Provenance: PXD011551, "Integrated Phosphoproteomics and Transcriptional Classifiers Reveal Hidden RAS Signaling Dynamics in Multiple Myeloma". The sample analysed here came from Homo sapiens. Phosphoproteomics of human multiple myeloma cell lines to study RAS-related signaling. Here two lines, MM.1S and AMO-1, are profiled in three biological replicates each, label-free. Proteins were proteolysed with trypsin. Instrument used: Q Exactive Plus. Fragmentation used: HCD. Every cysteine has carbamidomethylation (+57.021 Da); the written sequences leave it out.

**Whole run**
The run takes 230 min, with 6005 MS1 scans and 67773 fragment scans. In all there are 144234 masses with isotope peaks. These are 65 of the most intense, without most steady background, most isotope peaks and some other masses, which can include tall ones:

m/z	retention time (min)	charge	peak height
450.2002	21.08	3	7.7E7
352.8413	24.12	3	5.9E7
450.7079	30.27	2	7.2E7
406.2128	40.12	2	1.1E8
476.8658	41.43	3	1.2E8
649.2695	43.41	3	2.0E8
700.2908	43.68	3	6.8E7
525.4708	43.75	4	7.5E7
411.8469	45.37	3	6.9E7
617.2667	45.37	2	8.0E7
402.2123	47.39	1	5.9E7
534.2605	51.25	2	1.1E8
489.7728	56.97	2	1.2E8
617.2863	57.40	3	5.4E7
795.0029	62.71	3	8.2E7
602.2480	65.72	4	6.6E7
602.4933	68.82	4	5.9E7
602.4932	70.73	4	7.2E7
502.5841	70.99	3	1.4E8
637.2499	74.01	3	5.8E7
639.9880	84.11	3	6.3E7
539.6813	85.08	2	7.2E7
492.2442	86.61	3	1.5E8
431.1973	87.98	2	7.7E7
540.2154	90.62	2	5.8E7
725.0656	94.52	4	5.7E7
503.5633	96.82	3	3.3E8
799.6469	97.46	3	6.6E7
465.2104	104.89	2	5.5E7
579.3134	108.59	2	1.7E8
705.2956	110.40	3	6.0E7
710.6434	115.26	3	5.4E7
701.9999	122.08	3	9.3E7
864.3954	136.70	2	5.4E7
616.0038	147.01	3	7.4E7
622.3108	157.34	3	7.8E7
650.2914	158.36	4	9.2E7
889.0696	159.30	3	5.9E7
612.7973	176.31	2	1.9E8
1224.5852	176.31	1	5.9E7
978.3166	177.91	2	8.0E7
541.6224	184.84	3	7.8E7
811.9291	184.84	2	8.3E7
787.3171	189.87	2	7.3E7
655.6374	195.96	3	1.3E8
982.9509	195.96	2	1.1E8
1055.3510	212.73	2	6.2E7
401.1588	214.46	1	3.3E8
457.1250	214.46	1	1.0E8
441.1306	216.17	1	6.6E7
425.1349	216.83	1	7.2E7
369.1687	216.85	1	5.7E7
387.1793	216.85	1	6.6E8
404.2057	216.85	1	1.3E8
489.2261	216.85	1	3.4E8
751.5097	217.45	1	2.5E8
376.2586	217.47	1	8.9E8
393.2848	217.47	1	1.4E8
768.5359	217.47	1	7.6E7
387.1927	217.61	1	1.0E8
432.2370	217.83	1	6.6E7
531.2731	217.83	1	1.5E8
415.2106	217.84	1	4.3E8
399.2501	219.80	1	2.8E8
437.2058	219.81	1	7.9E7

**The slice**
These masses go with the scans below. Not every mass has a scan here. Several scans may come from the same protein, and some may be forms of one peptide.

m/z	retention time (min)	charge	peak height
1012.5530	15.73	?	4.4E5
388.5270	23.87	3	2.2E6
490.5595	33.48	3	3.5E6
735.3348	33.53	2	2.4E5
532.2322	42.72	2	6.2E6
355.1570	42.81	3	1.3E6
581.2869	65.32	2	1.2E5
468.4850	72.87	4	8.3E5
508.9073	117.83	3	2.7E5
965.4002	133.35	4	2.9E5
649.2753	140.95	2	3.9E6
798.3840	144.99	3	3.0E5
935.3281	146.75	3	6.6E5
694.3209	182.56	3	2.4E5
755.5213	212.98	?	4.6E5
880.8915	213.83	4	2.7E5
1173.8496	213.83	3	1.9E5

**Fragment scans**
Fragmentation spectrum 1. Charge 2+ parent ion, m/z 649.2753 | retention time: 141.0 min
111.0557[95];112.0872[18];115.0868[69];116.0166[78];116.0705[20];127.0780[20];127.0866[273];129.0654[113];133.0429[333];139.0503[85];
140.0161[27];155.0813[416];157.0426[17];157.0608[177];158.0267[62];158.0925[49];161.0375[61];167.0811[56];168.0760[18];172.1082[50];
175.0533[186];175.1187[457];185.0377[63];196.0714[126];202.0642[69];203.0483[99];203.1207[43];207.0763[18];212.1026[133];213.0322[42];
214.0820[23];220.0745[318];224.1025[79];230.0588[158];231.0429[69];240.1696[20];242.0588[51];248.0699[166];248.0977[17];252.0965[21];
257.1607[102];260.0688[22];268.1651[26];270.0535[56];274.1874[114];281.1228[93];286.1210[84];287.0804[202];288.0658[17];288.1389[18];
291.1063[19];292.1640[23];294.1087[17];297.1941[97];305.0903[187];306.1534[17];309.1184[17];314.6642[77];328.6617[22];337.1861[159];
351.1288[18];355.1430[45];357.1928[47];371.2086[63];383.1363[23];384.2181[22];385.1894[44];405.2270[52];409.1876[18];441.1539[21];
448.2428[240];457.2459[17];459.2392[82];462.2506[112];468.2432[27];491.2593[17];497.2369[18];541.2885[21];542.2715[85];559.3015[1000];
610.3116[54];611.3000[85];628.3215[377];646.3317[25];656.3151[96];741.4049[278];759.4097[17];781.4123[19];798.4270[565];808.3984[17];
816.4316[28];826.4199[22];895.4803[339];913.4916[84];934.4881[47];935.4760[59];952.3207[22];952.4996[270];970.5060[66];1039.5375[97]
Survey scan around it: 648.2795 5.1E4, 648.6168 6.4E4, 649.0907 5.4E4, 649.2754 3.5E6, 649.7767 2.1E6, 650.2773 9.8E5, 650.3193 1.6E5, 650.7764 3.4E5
Interpretation: CSGPGLS[Phospho]PGMVR
How sure: 99%
From: Filamin-A (FLNA, P21333)
Peak assignments:
imm R-NH3 112.0872
internal-GP-CO 127.0866
a1+ 133.0429
internal-GP 155.0813
y1-NH3+ 158.0925
y1+ 175.1187
internal-GPG 212.1026
a2+ 220.0745
b2-H2O+ 230.0588
b2+ 248.0699
y2-NH3+ 257.1607
internal-PGL 268.1651
y2+ 274.1874
internal-PGM 286.1210
b3-H2O+ 287.0804
internal-GMV 288.1389
b3+ 305.0903
y6-H3PO4++ 314.6642
y6-NH3++ 355.1430
y7-H3PO4++ 371.2086
internal-PGMV 385.1894
y3+ 405.2270
b5-H2O+ 441.1539
y9-H3PO4++ 448.2428
y4+ 462.2506
y9++ 497.2369
y5-NH3+ 542.2715
y5+ 559.3015
y6-H3PO4+ 628.3215
y7-H3PO4+ 741.4049
y8-H3PO4+ 798.4270
y9-H3PO4+ 895.4803
y10-H3PO4+ 952.4996
y11-H3PO4+ 1039.5375

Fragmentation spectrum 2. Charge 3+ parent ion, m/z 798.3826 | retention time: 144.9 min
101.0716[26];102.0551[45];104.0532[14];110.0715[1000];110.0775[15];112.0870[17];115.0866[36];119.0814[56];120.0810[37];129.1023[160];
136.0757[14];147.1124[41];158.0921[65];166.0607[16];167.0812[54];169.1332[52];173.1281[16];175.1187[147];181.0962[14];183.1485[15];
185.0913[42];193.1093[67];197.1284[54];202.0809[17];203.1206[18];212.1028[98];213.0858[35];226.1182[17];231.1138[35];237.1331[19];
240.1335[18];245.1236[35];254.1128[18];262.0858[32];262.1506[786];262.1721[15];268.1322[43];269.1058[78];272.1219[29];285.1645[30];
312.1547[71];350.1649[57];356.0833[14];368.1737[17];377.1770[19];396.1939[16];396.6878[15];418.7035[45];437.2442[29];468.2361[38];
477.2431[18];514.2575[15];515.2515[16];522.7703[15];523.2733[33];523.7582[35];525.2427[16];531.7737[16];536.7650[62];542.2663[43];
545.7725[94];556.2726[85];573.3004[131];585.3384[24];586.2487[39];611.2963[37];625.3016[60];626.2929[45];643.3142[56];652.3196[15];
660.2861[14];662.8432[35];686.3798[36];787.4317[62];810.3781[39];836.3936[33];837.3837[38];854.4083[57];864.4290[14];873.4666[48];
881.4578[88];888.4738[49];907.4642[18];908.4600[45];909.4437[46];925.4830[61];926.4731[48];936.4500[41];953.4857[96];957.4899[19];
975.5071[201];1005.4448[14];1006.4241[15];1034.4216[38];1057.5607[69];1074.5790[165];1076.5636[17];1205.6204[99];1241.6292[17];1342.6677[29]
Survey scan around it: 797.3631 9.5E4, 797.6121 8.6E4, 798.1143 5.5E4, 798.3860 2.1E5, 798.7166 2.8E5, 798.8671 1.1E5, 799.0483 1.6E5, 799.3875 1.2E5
Interpretation: QRSTS[Phospho]TPNVHMVSTTLPVDSR
How sure: 35%
Could also be: QRSTST[Phospho]PNVHMVSTTLPVDSR (prob. 30%); QRS[Phospho]TSTPNVHMVSTTLPVDSR (prob. 20%); QRST[Phospho]STPNVHMVSTTLPVDSR (prob. 10%)
Too few site-determining ions to place the modification firmly.
From: RAF proto-oncogene serine/threonine-protein kinase (RAF1, P04049)
Peak assignments, assuming the first:
a1+ 101.0716
imm M 104.0532
imm H 110.0715
imm R-NH3 112.0870
y1-NH3+ 158.0921
internal-PV-CO 169.1332
y1+ 175.1187
internal-PV 197.1284
internal-MV-CO 203.1206
internal-PN 212.1028
internal-MV 231.1138
internal-VH 237.1331
y2-NH3+ 245.1236
y2+ 262.1506
internal-HM 269.1058
b2+ 285.1645
internal-PVD 312.1547
internal-STS[Phospho] 356.0833
internal-VHM 368.1737
y3+ 377.1770
b9-H3PO4++ 477.2431
b5-H3PO4+ 542.2663
b10-H3PO4++ 545.7725
y5-NH3+ 556.2726
y5+ 573.3004
b10-NH3++ 586.2487
b11-H3PO4++ 611.2963
b6-H3PO4+ 643.3142
b11++ 660.2861
y12-H2O++ 662.8432
y6+ 686.3798
y7+ 787.4317
b8-H3PO4+ 854.4083
y8+ 888.4738
b9-H3PO4+ 953.4857
y9-H2O+ 957.4899
y9+ 975.5071
b9-NH3+ 1034.4216
y10-NH3+ 1057.5607
y10+ 1074.5790
y11+ 1205.6204
y12+ 1342.6677

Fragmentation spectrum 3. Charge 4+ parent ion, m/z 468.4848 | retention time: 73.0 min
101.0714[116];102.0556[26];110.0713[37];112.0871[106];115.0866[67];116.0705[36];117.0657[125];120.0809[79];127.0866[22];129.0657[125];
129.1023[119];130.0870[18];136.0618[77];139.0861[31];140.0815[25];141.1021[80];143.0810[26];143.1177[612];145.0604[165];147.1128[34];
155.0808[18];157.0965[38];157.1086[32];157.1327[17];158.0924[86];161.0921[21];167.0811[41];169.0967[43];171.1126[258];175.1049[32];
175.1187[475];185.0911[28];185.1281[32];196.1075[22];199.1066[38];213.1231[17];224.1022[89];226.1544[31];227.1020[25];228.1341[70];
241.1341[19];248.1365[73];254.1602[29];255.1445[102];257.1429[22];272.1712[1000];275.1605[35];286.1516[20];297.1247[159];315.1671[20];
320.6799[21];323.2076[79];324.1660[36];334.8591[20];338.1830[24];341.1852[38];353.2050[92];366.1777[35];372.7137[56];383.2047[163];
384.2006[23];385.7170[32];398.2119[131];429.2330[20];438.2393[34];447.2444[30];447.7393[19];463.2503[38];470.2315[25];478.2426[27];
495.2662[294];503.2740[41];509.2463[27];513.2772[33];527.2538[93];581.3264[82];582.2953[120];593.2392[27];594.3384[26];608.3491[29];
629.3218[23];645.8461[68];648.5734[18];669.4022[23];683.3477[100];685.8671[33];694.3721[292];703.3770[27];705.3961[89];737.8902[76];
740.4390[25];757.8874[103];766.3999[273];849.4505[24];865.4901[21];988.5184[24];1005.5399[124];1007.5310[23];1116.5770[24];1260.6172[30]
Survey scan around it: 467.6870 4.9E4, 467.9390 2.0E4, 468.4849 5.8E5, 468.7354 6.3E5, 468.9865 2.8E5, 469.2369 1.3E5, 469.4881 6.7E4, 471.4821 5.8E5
Interpretation: no confident match

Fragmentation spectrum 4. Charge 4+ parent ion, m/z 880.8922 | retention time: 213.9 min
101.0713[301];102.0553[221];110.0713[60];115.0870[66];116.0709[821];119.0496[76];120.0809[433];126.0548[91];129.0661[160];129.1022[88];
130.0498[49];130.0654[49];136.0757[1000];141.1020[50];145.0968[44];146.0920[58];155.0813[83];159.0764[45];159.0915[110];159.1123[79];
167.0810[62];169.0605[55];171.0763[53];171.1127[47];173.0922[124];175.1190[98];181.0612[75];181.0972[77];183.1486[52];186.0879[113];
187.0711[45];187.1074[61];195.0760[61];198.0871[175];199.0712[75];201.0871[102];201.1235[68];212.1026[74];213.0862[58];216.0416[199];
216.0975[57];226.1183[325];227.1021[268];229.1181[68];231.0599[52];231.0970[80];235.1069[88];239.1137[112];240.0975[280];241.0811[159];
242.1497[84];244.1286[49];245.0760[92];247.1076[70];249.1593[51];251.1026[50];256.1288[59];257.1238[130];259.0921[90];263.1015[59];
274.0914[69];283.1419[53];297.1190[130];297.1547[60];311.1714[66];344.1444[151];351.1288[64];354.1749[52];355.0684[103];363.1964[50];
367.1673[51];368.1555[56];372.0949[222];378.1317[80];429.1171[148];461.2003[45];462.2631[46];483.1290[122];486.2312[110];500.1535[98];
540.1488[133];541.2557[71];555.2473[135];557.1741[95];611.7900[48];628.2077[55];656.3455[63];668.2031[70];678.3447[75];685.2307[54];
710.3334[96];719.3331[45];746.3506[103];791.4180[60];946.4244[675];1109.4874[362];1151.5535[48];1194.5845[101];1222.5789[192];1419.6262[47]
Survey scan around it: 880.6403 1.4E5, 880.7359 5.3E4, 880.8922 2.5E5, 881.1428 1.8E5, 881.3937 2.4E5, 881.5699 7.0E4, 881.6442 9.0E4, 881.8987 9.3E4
Interpretation: AEERPTFDYLQS[Phospho]VLDDFYTATEGQYQQQP picked at isotope +1
How sure: 25%
Could also be: AEERPTFDYLQSVLDDFY[Phospho]TATEGQYQQQP picked at isotope +1 (prob. 20%); AEERPTFDYLQSVLDDFYTATEGQY[Phospho]QQQP picked at isotope +1 (prob. 20%); AEERPTFDYLQSVLDDFYTAT[Phospho]EGQYQQQP picked at isotope +1 (prob. 15%); something unlisted (prob. 20%)
Too few site-determining ions to place the modification firmly.
From: Tyrosine-protein kinase Lyn (LYN, P07948), if the peptide is right
Peak assignments, assuming the first:
imm Q 101.0713
imm E 102.0553
y1+ 116.0709
imm F 120.0809
imm Y 136.0757
a2+ 173.0922
b2+ 201.0871
y2-H2O+ 226.1183
y2-NH3+ 227.1021
b4-NH3++ 235.1069
y2+ 244.1286
b5-H2O++ 283.1419
internal-LDD 344.1444
y3-H2O+ 354.1749
internal-DDF 378.1317
internal-PTFD 461.2003
b4+ 486.2312
b9++ 555.2473
b10++ 611.7900
b12-H3PO4++ 710.3334
b8+ 946.4244
b9+ 1109.4874
a10+ 1194.5845
b10+ 1222.5789

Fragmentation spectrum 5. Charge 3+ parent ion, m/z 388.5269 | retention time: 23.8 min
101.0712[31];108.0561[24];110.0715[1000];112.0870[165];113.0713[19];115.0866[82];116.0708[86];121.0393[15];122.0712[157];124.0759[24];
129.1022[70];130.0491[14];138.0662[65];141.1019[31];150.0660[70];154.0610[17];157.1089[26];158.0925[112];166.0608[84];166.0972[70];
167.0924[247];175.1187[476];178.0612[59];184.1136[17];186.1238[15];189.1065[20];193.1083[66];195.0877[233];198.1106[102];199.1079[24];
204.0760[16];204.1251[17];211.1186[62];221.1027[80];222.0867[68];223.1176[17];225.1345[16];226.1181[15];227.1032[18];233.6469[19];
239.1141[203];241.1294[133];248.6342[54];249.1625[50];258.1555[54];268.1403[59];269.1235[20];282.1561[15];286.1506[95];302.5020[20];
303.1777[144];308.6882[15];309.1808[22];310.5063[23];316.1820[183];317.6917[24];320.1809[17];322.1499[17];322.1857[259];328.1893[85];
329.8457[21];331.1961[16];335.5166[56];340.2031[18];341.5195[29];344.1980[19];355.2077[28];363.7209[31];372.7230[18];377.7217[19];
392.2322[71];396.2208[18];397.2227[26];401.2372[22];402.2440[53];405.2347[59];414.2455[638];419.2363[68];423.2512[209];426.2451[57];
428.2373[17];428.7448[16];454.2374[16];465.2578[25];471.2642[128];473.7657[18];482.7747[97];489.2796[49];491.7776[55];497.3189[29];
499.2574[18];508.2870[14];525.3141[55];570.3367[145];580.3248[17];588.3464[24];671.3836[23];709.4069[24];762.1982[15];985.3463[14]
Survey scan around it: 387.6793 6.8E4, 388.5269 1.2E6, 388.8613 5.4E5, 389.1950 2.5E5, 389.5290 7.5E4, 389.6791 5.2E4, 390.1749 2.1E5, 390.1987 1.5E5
Interpretation: THTRVS[Phospho]VQR
How sure: 80%
Could also be: THT[Phospho]RVSVQR (prob. 20%)
Too few site-determining ions to place the modification firmly.
From: Small ribosomal subunit protein uS5 (RPS2, P15880)
Peak assignments, assuming the first:
imm Q 101.0712
imm H 110.0715
imm R-NH3 112.0870
y1-H2O+ 157.1089
y1-NH3+ 158.0925
y1+ 175.1187
a2+ 211.1186
b2-H2O+ 221.1027
b2+ 239.1141
b4++ 248.6342
internal-TR 258.1555
y2-NH3+ 286.1506
y2+ 303.1777
b3-H2O+ 322.1499
y6-H3PO4++ 363.7209
y3+ 402.2440
y7-H3PO4++ 414.2455
y4-H3PO4+ 471.2642
y8-H3PO4++ 482.7747
y5-H3PO4+ 570.3367

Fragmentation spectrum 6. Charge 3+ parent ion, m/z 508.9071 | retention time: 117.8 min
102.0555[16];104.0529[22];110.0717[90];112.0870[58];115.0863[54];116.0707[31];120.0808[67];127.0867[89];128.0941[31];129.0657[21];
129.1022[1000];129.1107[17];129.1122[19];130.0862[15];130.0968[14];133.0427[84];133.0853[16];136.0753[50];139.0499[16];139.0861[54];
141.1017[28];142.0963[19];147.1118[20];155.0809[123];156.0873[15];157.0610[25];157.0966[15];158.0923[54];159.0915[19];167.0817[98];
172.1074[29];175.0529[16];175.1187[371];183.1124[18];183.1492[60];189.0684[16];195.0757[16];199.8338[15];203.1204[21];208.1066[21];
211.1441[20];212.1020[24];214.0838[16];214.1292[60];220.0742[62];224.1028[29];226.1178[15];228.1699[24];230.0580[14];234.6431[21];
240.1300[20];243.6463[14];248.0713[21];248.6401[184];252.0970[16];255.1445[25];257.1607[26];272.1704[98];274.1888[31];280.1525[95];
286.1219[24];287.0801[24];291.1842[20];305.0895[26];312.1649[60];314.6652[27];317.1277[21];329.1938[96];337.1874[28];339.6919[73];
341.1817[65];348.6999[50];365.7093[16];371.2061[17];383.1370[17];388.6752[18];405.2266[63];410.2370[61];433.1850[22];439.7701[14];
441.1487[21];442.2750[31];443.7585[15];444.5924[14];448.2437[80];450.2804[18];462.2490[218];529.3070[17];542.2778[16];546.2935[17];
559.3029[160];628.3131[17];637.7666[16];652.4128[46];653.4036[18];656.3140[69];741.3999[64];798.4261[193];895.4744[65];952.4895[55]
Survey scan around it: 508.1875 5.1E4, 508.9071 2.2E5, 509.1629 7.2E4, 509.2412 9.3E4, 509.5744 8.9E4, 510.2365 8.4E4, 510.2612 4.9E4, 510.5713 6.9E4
Compared with scan 1, the neutral mass is about 227.16 Da heavier. The peaks in common include that scan's y1+, y2+, y3+, y4+ and y5+.
Interpretation: VKCSGPGLS[Phospho]PGMVR
How sure: 99%
From: Filamin-A (FLNA, P21333)
Peak assignments:
imm M 104.0529
imm R-NH3 112.0870
imm R 129.1122
imm C(cam) 133.0427
y1-NH3+ 158.0923
y1+ 175.1187
y3++ 203.1204
b2-NH3+ 211.1441
internal-GPG 212.1020
b2+ 228.1699
y2-NH3+ 257.1607
y2+ 274.1888
y5++ 280.1525
internal-PGM 286.1219
internal-CSG-H2O 287.0801
internal-CSG 305.0895
y6-H3PO4++ 314.6652
y7-H3PO4++ 371.2061
y3+ 405.2266
y12+++ 433.1850
y9-H3PO4++ 448.2437
y4+ 462.2490
y5-NH3+ 542.2778
y5+ 559.3029
y6-H3PO4+ 628.3131
y7-H3PO4+ 741.3999
y8-H3PO4+ 798.4261
y9-H3PO4+ 895.4744
y10-H3PO4+ 952.4895

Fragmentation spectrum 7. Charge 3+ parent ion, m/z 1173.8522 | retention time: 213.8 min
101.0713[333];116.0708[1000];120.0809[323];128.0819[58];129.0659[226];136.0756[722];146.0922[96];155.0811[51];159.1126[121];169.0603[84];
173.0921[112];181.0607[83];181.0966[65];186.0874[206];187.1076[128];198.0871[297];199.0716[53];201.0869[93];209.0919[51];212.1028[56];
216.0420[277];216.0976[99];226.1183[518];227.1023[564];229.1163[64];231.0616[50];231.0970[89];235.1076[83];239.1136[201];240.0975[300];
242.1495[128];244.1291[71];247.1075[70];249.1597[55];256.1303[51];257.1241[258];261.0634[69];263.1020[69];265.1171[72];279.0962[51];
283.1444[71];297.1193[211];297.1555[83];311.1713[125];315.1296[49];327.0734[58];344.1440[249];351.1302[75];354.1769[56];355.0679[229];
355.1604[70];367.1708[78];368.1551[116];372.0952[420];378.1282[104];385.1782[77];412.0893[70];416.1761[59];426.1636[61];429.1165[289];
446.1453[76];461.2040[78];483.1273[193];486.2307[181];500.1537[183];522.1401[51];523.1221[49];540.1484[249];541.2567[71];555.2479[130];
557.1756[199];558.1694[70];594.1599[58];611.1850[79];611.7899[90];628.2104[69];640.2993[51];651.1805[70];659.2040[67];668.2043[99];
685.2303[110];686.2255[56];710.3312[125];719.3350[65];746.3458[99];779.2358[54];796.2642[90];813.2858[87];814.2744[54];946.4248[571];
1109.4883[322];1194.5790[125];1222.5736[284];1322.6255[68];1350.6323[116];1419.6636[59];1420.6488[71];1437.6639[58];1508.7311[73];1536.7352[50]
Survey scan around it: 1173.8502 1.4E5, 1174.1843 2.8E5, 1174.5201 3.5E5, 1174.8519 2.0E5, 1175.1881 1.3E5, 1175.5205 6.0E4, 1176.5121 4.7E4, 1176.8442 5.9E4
Interpretation: AEERPTFDYLQSVLDDFYTAT[Phospho]EGQYQQQP
How sure: 30%
Could also be: AEERPTFDYLQSVLDDFYT[Phospho]ATEGQYQQQP (prob. 30%); AEERPTFDYLQSVLDDFY[Phospho]TATEGQYQQQP (prob. 20%); AEERPTFDYLQSVLDDFYTATEGQY[Phospho]QQQP (prob. 10%)
Too few site-determining ions to place the modification firmly.
From: Tyrosine-protein kinase Lyn (LYN, P07948)
Peak assignments, assuming the first:
imm Q 101.0713
y1+ 116.0708
imm F 120.0809
imm Y 136.0756
a2+ 173.0921
b2+ 201.0869
y2-H2O+ 226.1183
y2-NH3+ 227.1023
b4-NH3++ 235.1076
y2+ 244.1291
internal-EGQ-H2O 297.1193
internal-EGQ 315.1296
internal-LDD 344.1440
y3-H2O+ 354.1769
y3-NH3+ 355.1604
internal-DDF 378.1282
internal-FDY 426.1636
internal-PTFD 461.2040
b4+ 486.2307
b9++ 555.2479
b10++ 611.7899
b12-H2O++ 710.3312
b12++ 719.3350
b8+ 946.4248
b9+ 1109.4883
a10+ 1194.5790
b10+ 1222.5736
b11+ 1350.6323
b12-H2O+ 1419.6636
b12-NH3+ 1420.6488
b12+ 1437.6639
a13+ 1508.7311
b13+ 1536.7352

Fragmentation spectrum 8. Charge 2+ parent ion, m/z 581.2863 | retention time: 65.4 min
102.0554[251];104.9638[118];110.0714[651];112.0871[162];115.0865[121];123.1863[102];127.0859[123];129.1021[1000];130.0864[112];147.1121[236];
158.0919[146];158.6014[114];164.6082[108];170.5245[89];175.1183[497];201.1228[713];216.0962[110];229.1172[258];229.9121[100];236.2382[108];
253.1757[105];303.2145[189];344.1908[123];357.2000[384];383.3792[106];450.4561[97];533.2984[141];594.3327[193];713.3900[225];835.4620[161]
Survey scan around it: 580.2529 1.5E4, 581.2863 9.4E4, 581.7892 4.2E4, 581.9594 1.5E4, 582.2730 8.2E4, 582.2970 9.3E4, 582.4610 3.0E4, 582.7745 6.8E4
Interpretation: unidentified

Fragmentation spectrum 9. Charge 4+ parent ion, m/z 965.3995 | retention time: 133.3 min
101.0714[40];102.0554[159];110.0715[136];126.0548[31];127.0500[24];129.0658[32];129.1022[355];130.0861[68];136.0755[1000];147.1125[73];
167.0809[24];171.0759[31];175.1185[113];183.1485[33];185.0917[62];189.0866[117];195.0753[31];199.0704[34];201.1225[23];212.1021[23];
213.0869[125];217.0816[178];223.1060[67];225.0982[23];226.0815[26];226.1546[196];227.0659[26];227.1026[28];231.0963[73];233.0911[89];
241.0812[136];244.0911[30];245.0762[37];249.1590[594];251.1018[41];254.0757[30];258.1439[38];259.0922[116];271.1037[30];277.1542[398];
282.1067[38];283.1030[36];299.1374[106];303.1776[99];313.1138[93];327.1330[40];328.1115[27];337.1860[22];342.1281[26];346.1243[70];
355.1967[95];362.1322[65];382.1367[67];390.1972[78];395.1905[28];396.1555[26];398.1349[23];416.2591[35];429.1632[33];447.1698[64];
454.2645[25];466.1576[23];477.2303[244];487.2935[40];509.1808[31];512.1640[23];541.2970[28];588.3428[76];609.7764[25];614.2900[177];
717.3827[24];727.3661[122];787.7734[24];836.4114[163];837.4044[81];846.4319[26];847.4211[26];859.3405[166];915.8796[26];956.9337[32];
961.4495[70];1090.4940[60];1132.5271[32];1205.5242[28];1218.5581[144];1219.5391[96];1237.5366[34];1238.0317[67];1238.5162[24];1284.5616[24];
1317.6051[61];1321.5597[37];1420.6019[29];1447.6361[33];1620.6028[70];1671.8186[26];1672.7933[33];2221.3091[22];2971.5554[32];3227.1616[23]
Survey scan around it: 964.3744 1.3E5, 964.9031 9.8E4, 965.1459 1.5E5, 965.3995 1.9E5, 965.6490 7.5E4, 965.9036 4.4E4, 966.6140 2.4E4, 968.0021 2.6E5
Interpretation: IYYS[Phospho]EETSSDQGNEDEEEPKEVSSSTELHSNEK picked at isotope +2
How sure: 25%
Could also be: IYYSEETS[Phospho]SDQGNEDEEEPKEVSSSTELHSNEK picked at isotope +2 (prob. 20%); IYYSEETSS[Phospho]DQGNEDEEEPKEVSSSTELHSNEK picked at isotope +2 (prob. 20%); IYYSEET[Phospho]SSDQGNEDEEEPKEVSSSTELHSNEK picked at isotope +2 (prob. 10%); something unlisted (prob. 25%)
Too few site-determining ions to place the modification firmly.
From: 1-phosphatidylinositol 4,5-bisphosphate phosphodiesterase gamma-1 (PLCG1, P19174), if the peptide is right
Peak assignments, assuming the first:
imm Q 101.0714
imm E 102.0554
imm H 110.0715
y1-H2O+ 129.1022
y1-NH3+ 130.0861
imm Y 136.0755
y1+ 147.1125
internal-TS-H2O 171.0759
internal-TS 189.0866
internal-ET-H2O 213.0869
internal-ED-CO 217.0816
internal-HS 225.0982
internal-PK 226.1546
internal-ED-H2O 227.0659
internal-EP 227.1026
internal-ET 231.0963
internal-EE-H2O 241.0812
internal-DQ 244.0911
internal-ED 245.0762
a2+ 249.1590
y2-H2O+ 258.1439
internal-EE 259.0922
b2+ 277.1542
y5-NH3++ 299.1374
internal-YY 327.1330
internal-EPK-H2O 337.1860
internal-EPK 355.1967
y3+ 390.1972
internal-EETS 447.1698
internal-PKEV 454.2645
y4+ 477.2303
internal-PKEVS 541.2970
y11++ 609.7764
y5+ 614.2900
y6+ 727.3661
y15++ 836.4114
y17-NH3++ 956.9337
y11+ 1218.5581
y22++ 1237.5366
y22++ 13C 1238.0317
y15+ 1671.8186

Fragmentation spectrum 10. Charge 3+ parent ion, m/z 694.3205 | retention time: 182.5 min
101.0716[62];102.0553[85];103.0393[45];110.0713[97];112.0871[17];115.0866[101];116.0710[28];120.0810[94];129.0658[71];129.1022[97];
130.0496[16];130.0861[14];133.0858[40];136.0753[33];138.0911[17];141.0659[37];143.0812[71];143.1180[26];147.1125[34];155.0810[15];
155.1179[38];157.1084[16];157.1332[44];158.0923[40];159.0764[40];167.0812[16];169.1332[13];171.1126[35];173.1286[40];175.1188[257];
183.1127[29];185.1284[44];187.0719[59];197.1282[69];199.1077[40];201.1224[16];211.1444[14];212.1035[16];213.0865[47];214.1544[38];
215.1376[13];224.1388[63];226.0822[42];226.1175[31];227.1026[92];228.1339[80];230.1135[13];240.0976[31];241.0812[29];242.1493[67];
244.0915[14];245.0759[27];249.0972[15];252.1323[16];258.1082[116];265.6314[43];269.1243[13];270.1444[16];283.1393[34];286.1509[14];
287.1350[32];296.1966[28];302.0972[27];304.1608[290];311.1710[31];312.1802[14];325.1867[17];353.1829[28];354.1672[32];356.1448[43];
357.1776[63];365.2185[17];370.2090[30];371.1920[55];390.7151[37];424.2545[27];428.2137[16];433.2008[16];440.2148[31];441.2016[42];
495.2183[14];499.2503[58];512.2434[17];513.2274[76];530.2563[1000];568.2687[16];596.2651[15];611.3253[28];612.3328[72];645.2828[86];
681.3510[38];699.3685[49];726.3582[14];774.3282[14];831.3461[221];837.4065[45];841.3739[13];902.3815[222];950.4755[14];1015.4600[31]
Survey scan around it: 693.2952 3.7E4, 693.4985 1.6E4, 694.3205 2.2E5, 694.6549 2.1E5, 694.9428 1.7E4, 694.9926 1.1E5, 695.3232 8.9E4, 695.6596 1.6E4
Interpretation: AAVQELSSS[Phospho]ILAGEDPEER
How sure: 65%
Could also be: AAVQELSS[Phospho]SILAGEDPEER (prob. 30%); AAVQELS[Phospho]SSILAGEDPEER (prob. 5%)
Too few site-determining ions to place the modification firmly.
From: Presenilin-1 (PSEN1, P49768)
Peak assignments, assuming the first:
imm Q 101.0716
imm E 102.0553
imm R-NH3 112.0871
a2+ 115.0866
internal-AG 129.0658
b2+ 143.0812
internal-AV-CO 143.1180
y1-H2O+ 157.1084
internal-LA-CO 157.1332
y1-NH3+ 158.0923
internal-GE-CO 159.0764
internal-AV 171.1126
internal-LS-CO 173.1286
y1+ 175.1188
internal-LS-H2O 183.1127
internal-LA 185.1284
internal-GE 187.0719
internal-PE-CO 199.1077
internal-LS 201.1224
internal-DP 213.0865
a3+ 214.1544
b3-H2O+ 224.1388
internal-PE 227.1026
internal-VQ 228.1339
internal-QE-CO 230.1135
internal-QE-H2O 240.0976
b3+ 242.1493
internal-ED 245.0759
internal-QE 258.1082
y4++ 265.6314
y2-H2O+ 286.1509
y2-NH3+ 287.1350
internal-GED 302.0972
y2+ 304.1608
b4-NH3+ 353.1829
internal-PEE 356.1448
internal-VQE 357.1776
b4+ 370.2090
internal-QEL 371.1920
internal-AVQE 428.2137
y3+ 433.2008
b5+ 499.2503
y4-H2O+ 512.2434
y4-NH3+ 513.2274
y4+ 530.2563
b6+ 612.3328
y5+ 645.2828
b7-H2O+ 681.3510
b7+ 699.3685
y6+ 774.3282
y7+ 831.3461
y8+ 902.3815
y9+ 1015.4600

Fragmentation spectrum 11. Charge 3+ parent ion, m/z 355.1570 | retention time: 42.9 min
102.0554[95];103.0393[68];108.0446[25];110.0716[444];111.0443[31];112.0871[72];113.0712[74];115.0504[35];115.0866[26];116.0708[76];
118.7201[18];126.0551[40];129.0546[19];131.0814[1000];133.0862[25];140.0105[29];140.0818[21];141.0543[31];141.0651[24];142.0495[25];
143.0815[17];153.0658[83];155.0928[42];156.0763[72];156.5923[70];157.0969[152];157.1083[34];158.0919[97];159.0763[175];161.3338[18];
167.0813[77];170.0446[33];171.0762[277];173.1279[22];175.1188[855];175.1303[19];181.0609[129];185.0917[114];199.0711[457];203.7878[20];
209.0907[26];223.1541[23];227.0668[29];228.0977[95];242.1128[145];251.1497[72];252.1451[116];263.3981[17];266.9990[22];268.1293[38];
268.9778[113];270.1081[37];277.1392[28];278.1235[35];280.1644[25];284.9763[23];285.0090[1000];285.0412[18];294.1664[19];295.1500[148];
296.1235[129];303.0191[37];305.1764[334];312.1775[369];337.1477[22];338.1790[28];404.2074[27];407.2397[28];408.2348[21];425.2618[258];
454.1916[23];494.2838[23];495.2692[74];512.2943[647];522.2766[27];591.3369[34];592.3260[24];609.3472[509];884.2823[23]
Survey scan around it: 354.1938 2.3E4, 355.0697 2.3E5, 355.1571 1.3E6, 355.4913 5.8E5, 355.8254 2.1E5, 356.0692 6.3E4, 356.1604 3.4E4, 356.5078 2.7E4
Interpretation: SAS[Phospho]EPSLHR
How sure: 95%
From: RAF proto-oncogene serine/threonine-protein kinase (RAF1, P04049) (or a close relative)
Peak assignments:
imm E 102.0554
imm H 110.0716
imm R-NH3 112.0871
a2+ 131.0814
b2-H2O+ 141.0651
y2++ 156.5923
internal-PS-CO 157.0969
y1-H2O+ 157.1083
y1-NH3+ 158.0919
b2+ 159.0763
internal-PS-H2O 167.0813
y1+ 175.1188
internal-PS 185.0917
internal-LH-CO 223.1541
b3-H3PO4+ 228.0977
internal-LH 251.1497
y2-H2O+ 294.1664
y2-NH3+ 295.1500
y5++ 305.1764
y2+ 312.1775
internal-SLH 338.1790
y7-H3PO4++ 404.2074
y3-NH3+ 408.2348
y3+ 425.2618
b5-H3PO4+ 454.1916
y4-H2O+ 494.2838
y4-NH3+ 495.2692
y4+ 512.2943
y5-H2O+ 591.3369
y5+ 609.3472

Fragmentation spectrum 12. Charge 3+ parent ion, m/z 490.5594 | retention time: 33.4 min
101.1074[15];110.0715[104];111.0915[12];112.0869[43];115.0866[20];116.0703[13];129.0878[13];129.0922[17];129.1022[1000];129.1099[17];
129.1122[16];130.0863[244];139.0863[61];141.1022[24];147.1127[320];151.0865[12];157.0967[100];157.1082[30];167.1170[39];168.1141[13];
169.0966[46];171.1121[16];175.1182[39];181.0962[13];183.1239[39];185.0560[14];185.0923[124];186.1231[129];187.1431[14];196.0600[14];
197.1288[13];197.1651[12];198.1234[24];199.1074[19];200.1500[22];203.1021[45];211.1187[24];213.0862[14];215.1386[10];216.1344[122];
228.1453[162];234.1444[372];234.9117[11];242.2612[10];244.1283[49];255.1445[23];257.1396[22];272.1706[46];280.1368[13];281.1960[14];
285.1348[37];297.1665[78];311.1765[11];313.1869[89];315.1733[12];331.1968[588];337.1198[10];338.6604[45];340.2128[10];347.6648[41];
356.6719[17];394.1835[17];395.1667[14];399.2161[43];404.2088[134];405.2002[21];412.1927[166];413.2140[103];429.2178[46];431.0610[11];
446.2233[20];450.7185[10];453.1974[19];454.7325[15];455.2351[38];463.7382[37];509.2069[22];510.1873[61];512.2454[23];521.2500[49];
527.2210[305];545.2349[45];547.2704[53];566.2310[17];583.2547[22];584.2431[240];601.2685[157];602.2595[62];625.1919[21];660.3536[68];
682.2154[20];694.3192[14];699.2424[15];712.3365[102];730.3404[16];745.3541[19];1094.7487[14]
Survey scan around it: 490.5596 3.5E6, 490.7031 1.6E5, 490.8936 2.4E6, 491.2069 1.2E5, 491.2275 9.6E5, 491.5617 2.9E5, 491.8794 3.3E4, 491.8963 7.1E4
Interpretation: RAS[Phospho]DDGKLTDPSK
How sure: 99%
From: RAF proto-oncogene serine/threonine-protein kinase (RAF1, P04049)
Peak assignments:
imm K 101.1074
imm R-NH3 112.0869
y1-H2O+ 129.1022
a1+ 129.1122
y1-NH3+ 130.0863
y1+ 147.1127
y3-H2O++ 157.0967
internal-PS 185.0923
internal-GK 186.1231
internal-LT-CO 187.1431
internal-LT-H2O 197.1288
a2+ 200.1500
b2-NH3+ 211.1187
internal-DP 213.0862
internal-LT 215.1386
y2-H2O+ 216.1344
b2+ 228.1453
y2+ 234.1444
b3-H3PO4+ 297.1665
y3-H2O+ 313.1869
y3+ 331.1968
b7-H3PO4++ 356.6719
b4-H3PO4+ 412.1927
b8-H3PO4++ 413.2140
y4+ 446.2233
b8-H2O++ 453.1974
b9-H3PO4++ 463.7382
b10-H3PO4++ 521.2500
b5-H3PO4+ 527.2210
y5+ 547.2704
b6-H3PO4+ 584.2431
b5+ 625.1919
y6+ 660.3536
b6+ 682.2154
b7-H3PO4+ 712.3365

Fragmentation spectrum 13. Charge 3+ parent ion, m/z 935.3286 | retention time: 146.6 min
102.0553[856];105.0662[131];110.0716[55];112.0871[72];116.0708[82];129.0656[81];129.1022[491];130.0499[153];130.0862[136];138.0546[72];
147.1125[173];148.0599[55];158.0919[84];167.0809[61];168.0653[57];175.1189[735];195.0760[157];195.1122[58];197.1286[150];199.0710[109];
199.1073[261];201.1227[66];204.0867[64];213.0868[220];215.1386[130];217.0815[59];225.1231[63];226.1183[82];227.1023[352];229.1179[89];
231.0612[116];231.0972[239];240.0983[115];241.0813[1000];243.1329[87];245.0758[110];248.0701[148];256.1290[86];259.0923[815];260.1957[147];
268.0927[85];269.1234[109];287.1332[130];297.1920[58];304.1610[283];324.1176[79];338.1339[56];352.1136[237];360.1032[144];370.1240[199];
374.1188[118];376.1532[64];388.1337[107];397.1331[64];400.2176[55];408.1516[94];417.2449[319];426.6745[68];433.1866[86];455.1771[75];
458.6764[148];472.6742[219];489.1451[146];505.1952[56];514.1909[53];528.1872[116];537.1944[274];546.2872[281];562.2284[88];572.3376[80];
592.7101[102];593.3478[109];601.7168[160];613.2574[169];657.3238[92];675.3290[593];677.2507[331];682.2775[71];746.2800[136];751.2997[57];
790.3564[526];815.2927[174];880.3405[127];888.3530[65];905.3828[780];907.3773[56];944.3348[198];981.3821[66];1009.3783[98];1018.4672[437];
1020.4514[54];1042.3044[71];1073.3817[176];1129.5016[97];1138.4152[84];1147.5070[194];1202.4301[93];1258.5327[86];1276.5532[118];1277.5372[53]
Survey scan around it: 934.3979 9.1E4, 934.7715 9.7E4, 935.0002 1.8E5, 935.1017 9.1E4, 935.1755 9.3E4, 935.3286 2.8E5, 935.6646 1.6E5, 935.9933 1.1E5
Interpretation: EEEEEEEGSIM[Oxidation]NGS[Phospho]T[Phospho]AEDEEQTR
How sure: 25%
Could also be: EEEEEEEGS[Phospho]IM[Oxidation]NGST[Phospho]AEDEEQTR (prob. 10%); EEEEEEEGS[Phospho]IM[Oxidation]NGS[Phospho]TAEDEEQTR (prob. 10%); EEEEEEEGS[Phospho]PQEEEEEEEEENR picked at isotope +1 (prob. 5%); something unlisted (prob. 50%)
From: Nexilin (NEXN, Q0ZGT2), if the peptide is right
Peak assignments, assuming the first:
a1+ 102.0553
imm R-NH3 112.0871
y1-NH3+ 158.0919
y1+ 175.1189
a2+ 231.0972
b2-H2O+ 241.0813
b2+ 259.0923
b3-H2O+ 370.1240
internal-EDE 374.1188
b3+ 388.1337
y7-H2O+ 888.3530

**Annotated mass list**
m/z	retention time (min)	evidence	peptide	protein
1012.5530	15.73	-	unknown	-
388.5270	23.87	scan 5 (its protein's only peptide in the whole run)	THTRVS[Phospho]VQR (site uncertain)	RPS2 (rests on one peptide)
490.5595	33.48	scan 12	RAS[Phospho]DDGKLTDPSK	RAF1
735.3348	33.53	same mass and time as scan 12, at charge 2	RAS[Phospho]DDGKLTDPSK	RAF1
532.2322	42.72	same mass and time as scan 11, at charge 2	SAS[Phospho]EPSLHR	RAF1 (or a close relative)
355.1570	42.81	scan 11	SAS[Phospho]EPSLHR	RAF1 (or a close relative)
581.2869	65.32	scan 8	unknown	-
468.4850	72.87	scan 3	unknown	-
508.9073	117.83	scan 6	VKCSGPGLS[Phospho]PGMVR	FLNA
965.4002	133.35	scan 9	IYYS[Phospho]EETSSDQGNEDEEEPKEVSSSTELHSNEK picked at isotope +2 (only a guess)	PLCG1, if the peptide is right
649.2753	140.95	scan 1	CSGPGLS[Phospho]PGMVR	FLNA
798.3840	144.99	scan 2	QRSTS[Phospho]TPNVHMVSTTLPVDSR (site uncertain)	RAF1
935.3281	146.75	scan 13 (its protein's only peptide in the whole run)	EEEEEEEGSIM[Oxidation]NGS[Phospho]T[Phospho]AEDEEQTR (only a guess)	NEXN, if the peptide is right (rests on one peptide)
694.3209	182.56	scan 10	AAVQELSSS[Phospho]ILAGEDPEER (site uncertain)	PSEN1
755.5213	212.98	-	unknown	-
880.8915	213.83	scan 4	AEERPTFDYLQS[Phospho]VLDDFYTATEGQYQQQP picked at isotope +1 (only a guess)	LYN, if the peptide is right
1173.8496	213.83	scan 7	AEERPTFDYLQSVLDDFYTAT[Phospho]EGQYQQQP (site uncertain)	LYN

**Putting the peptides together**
- Scans 1 and 6: 2 peptides of Filamin-A (FLNA, P21333). These scans cover residues 1451-1464 of its 2647 residues.
- Scans 2, 11 and 12: 3 peptides of RAF proto-oncogene serine/threonine-protein kinase (RAF1, P04049). These scans cover residues 41-53, 255-275 and 619-627 of its 648 residues. 1 of the peptides could also come from a close relative.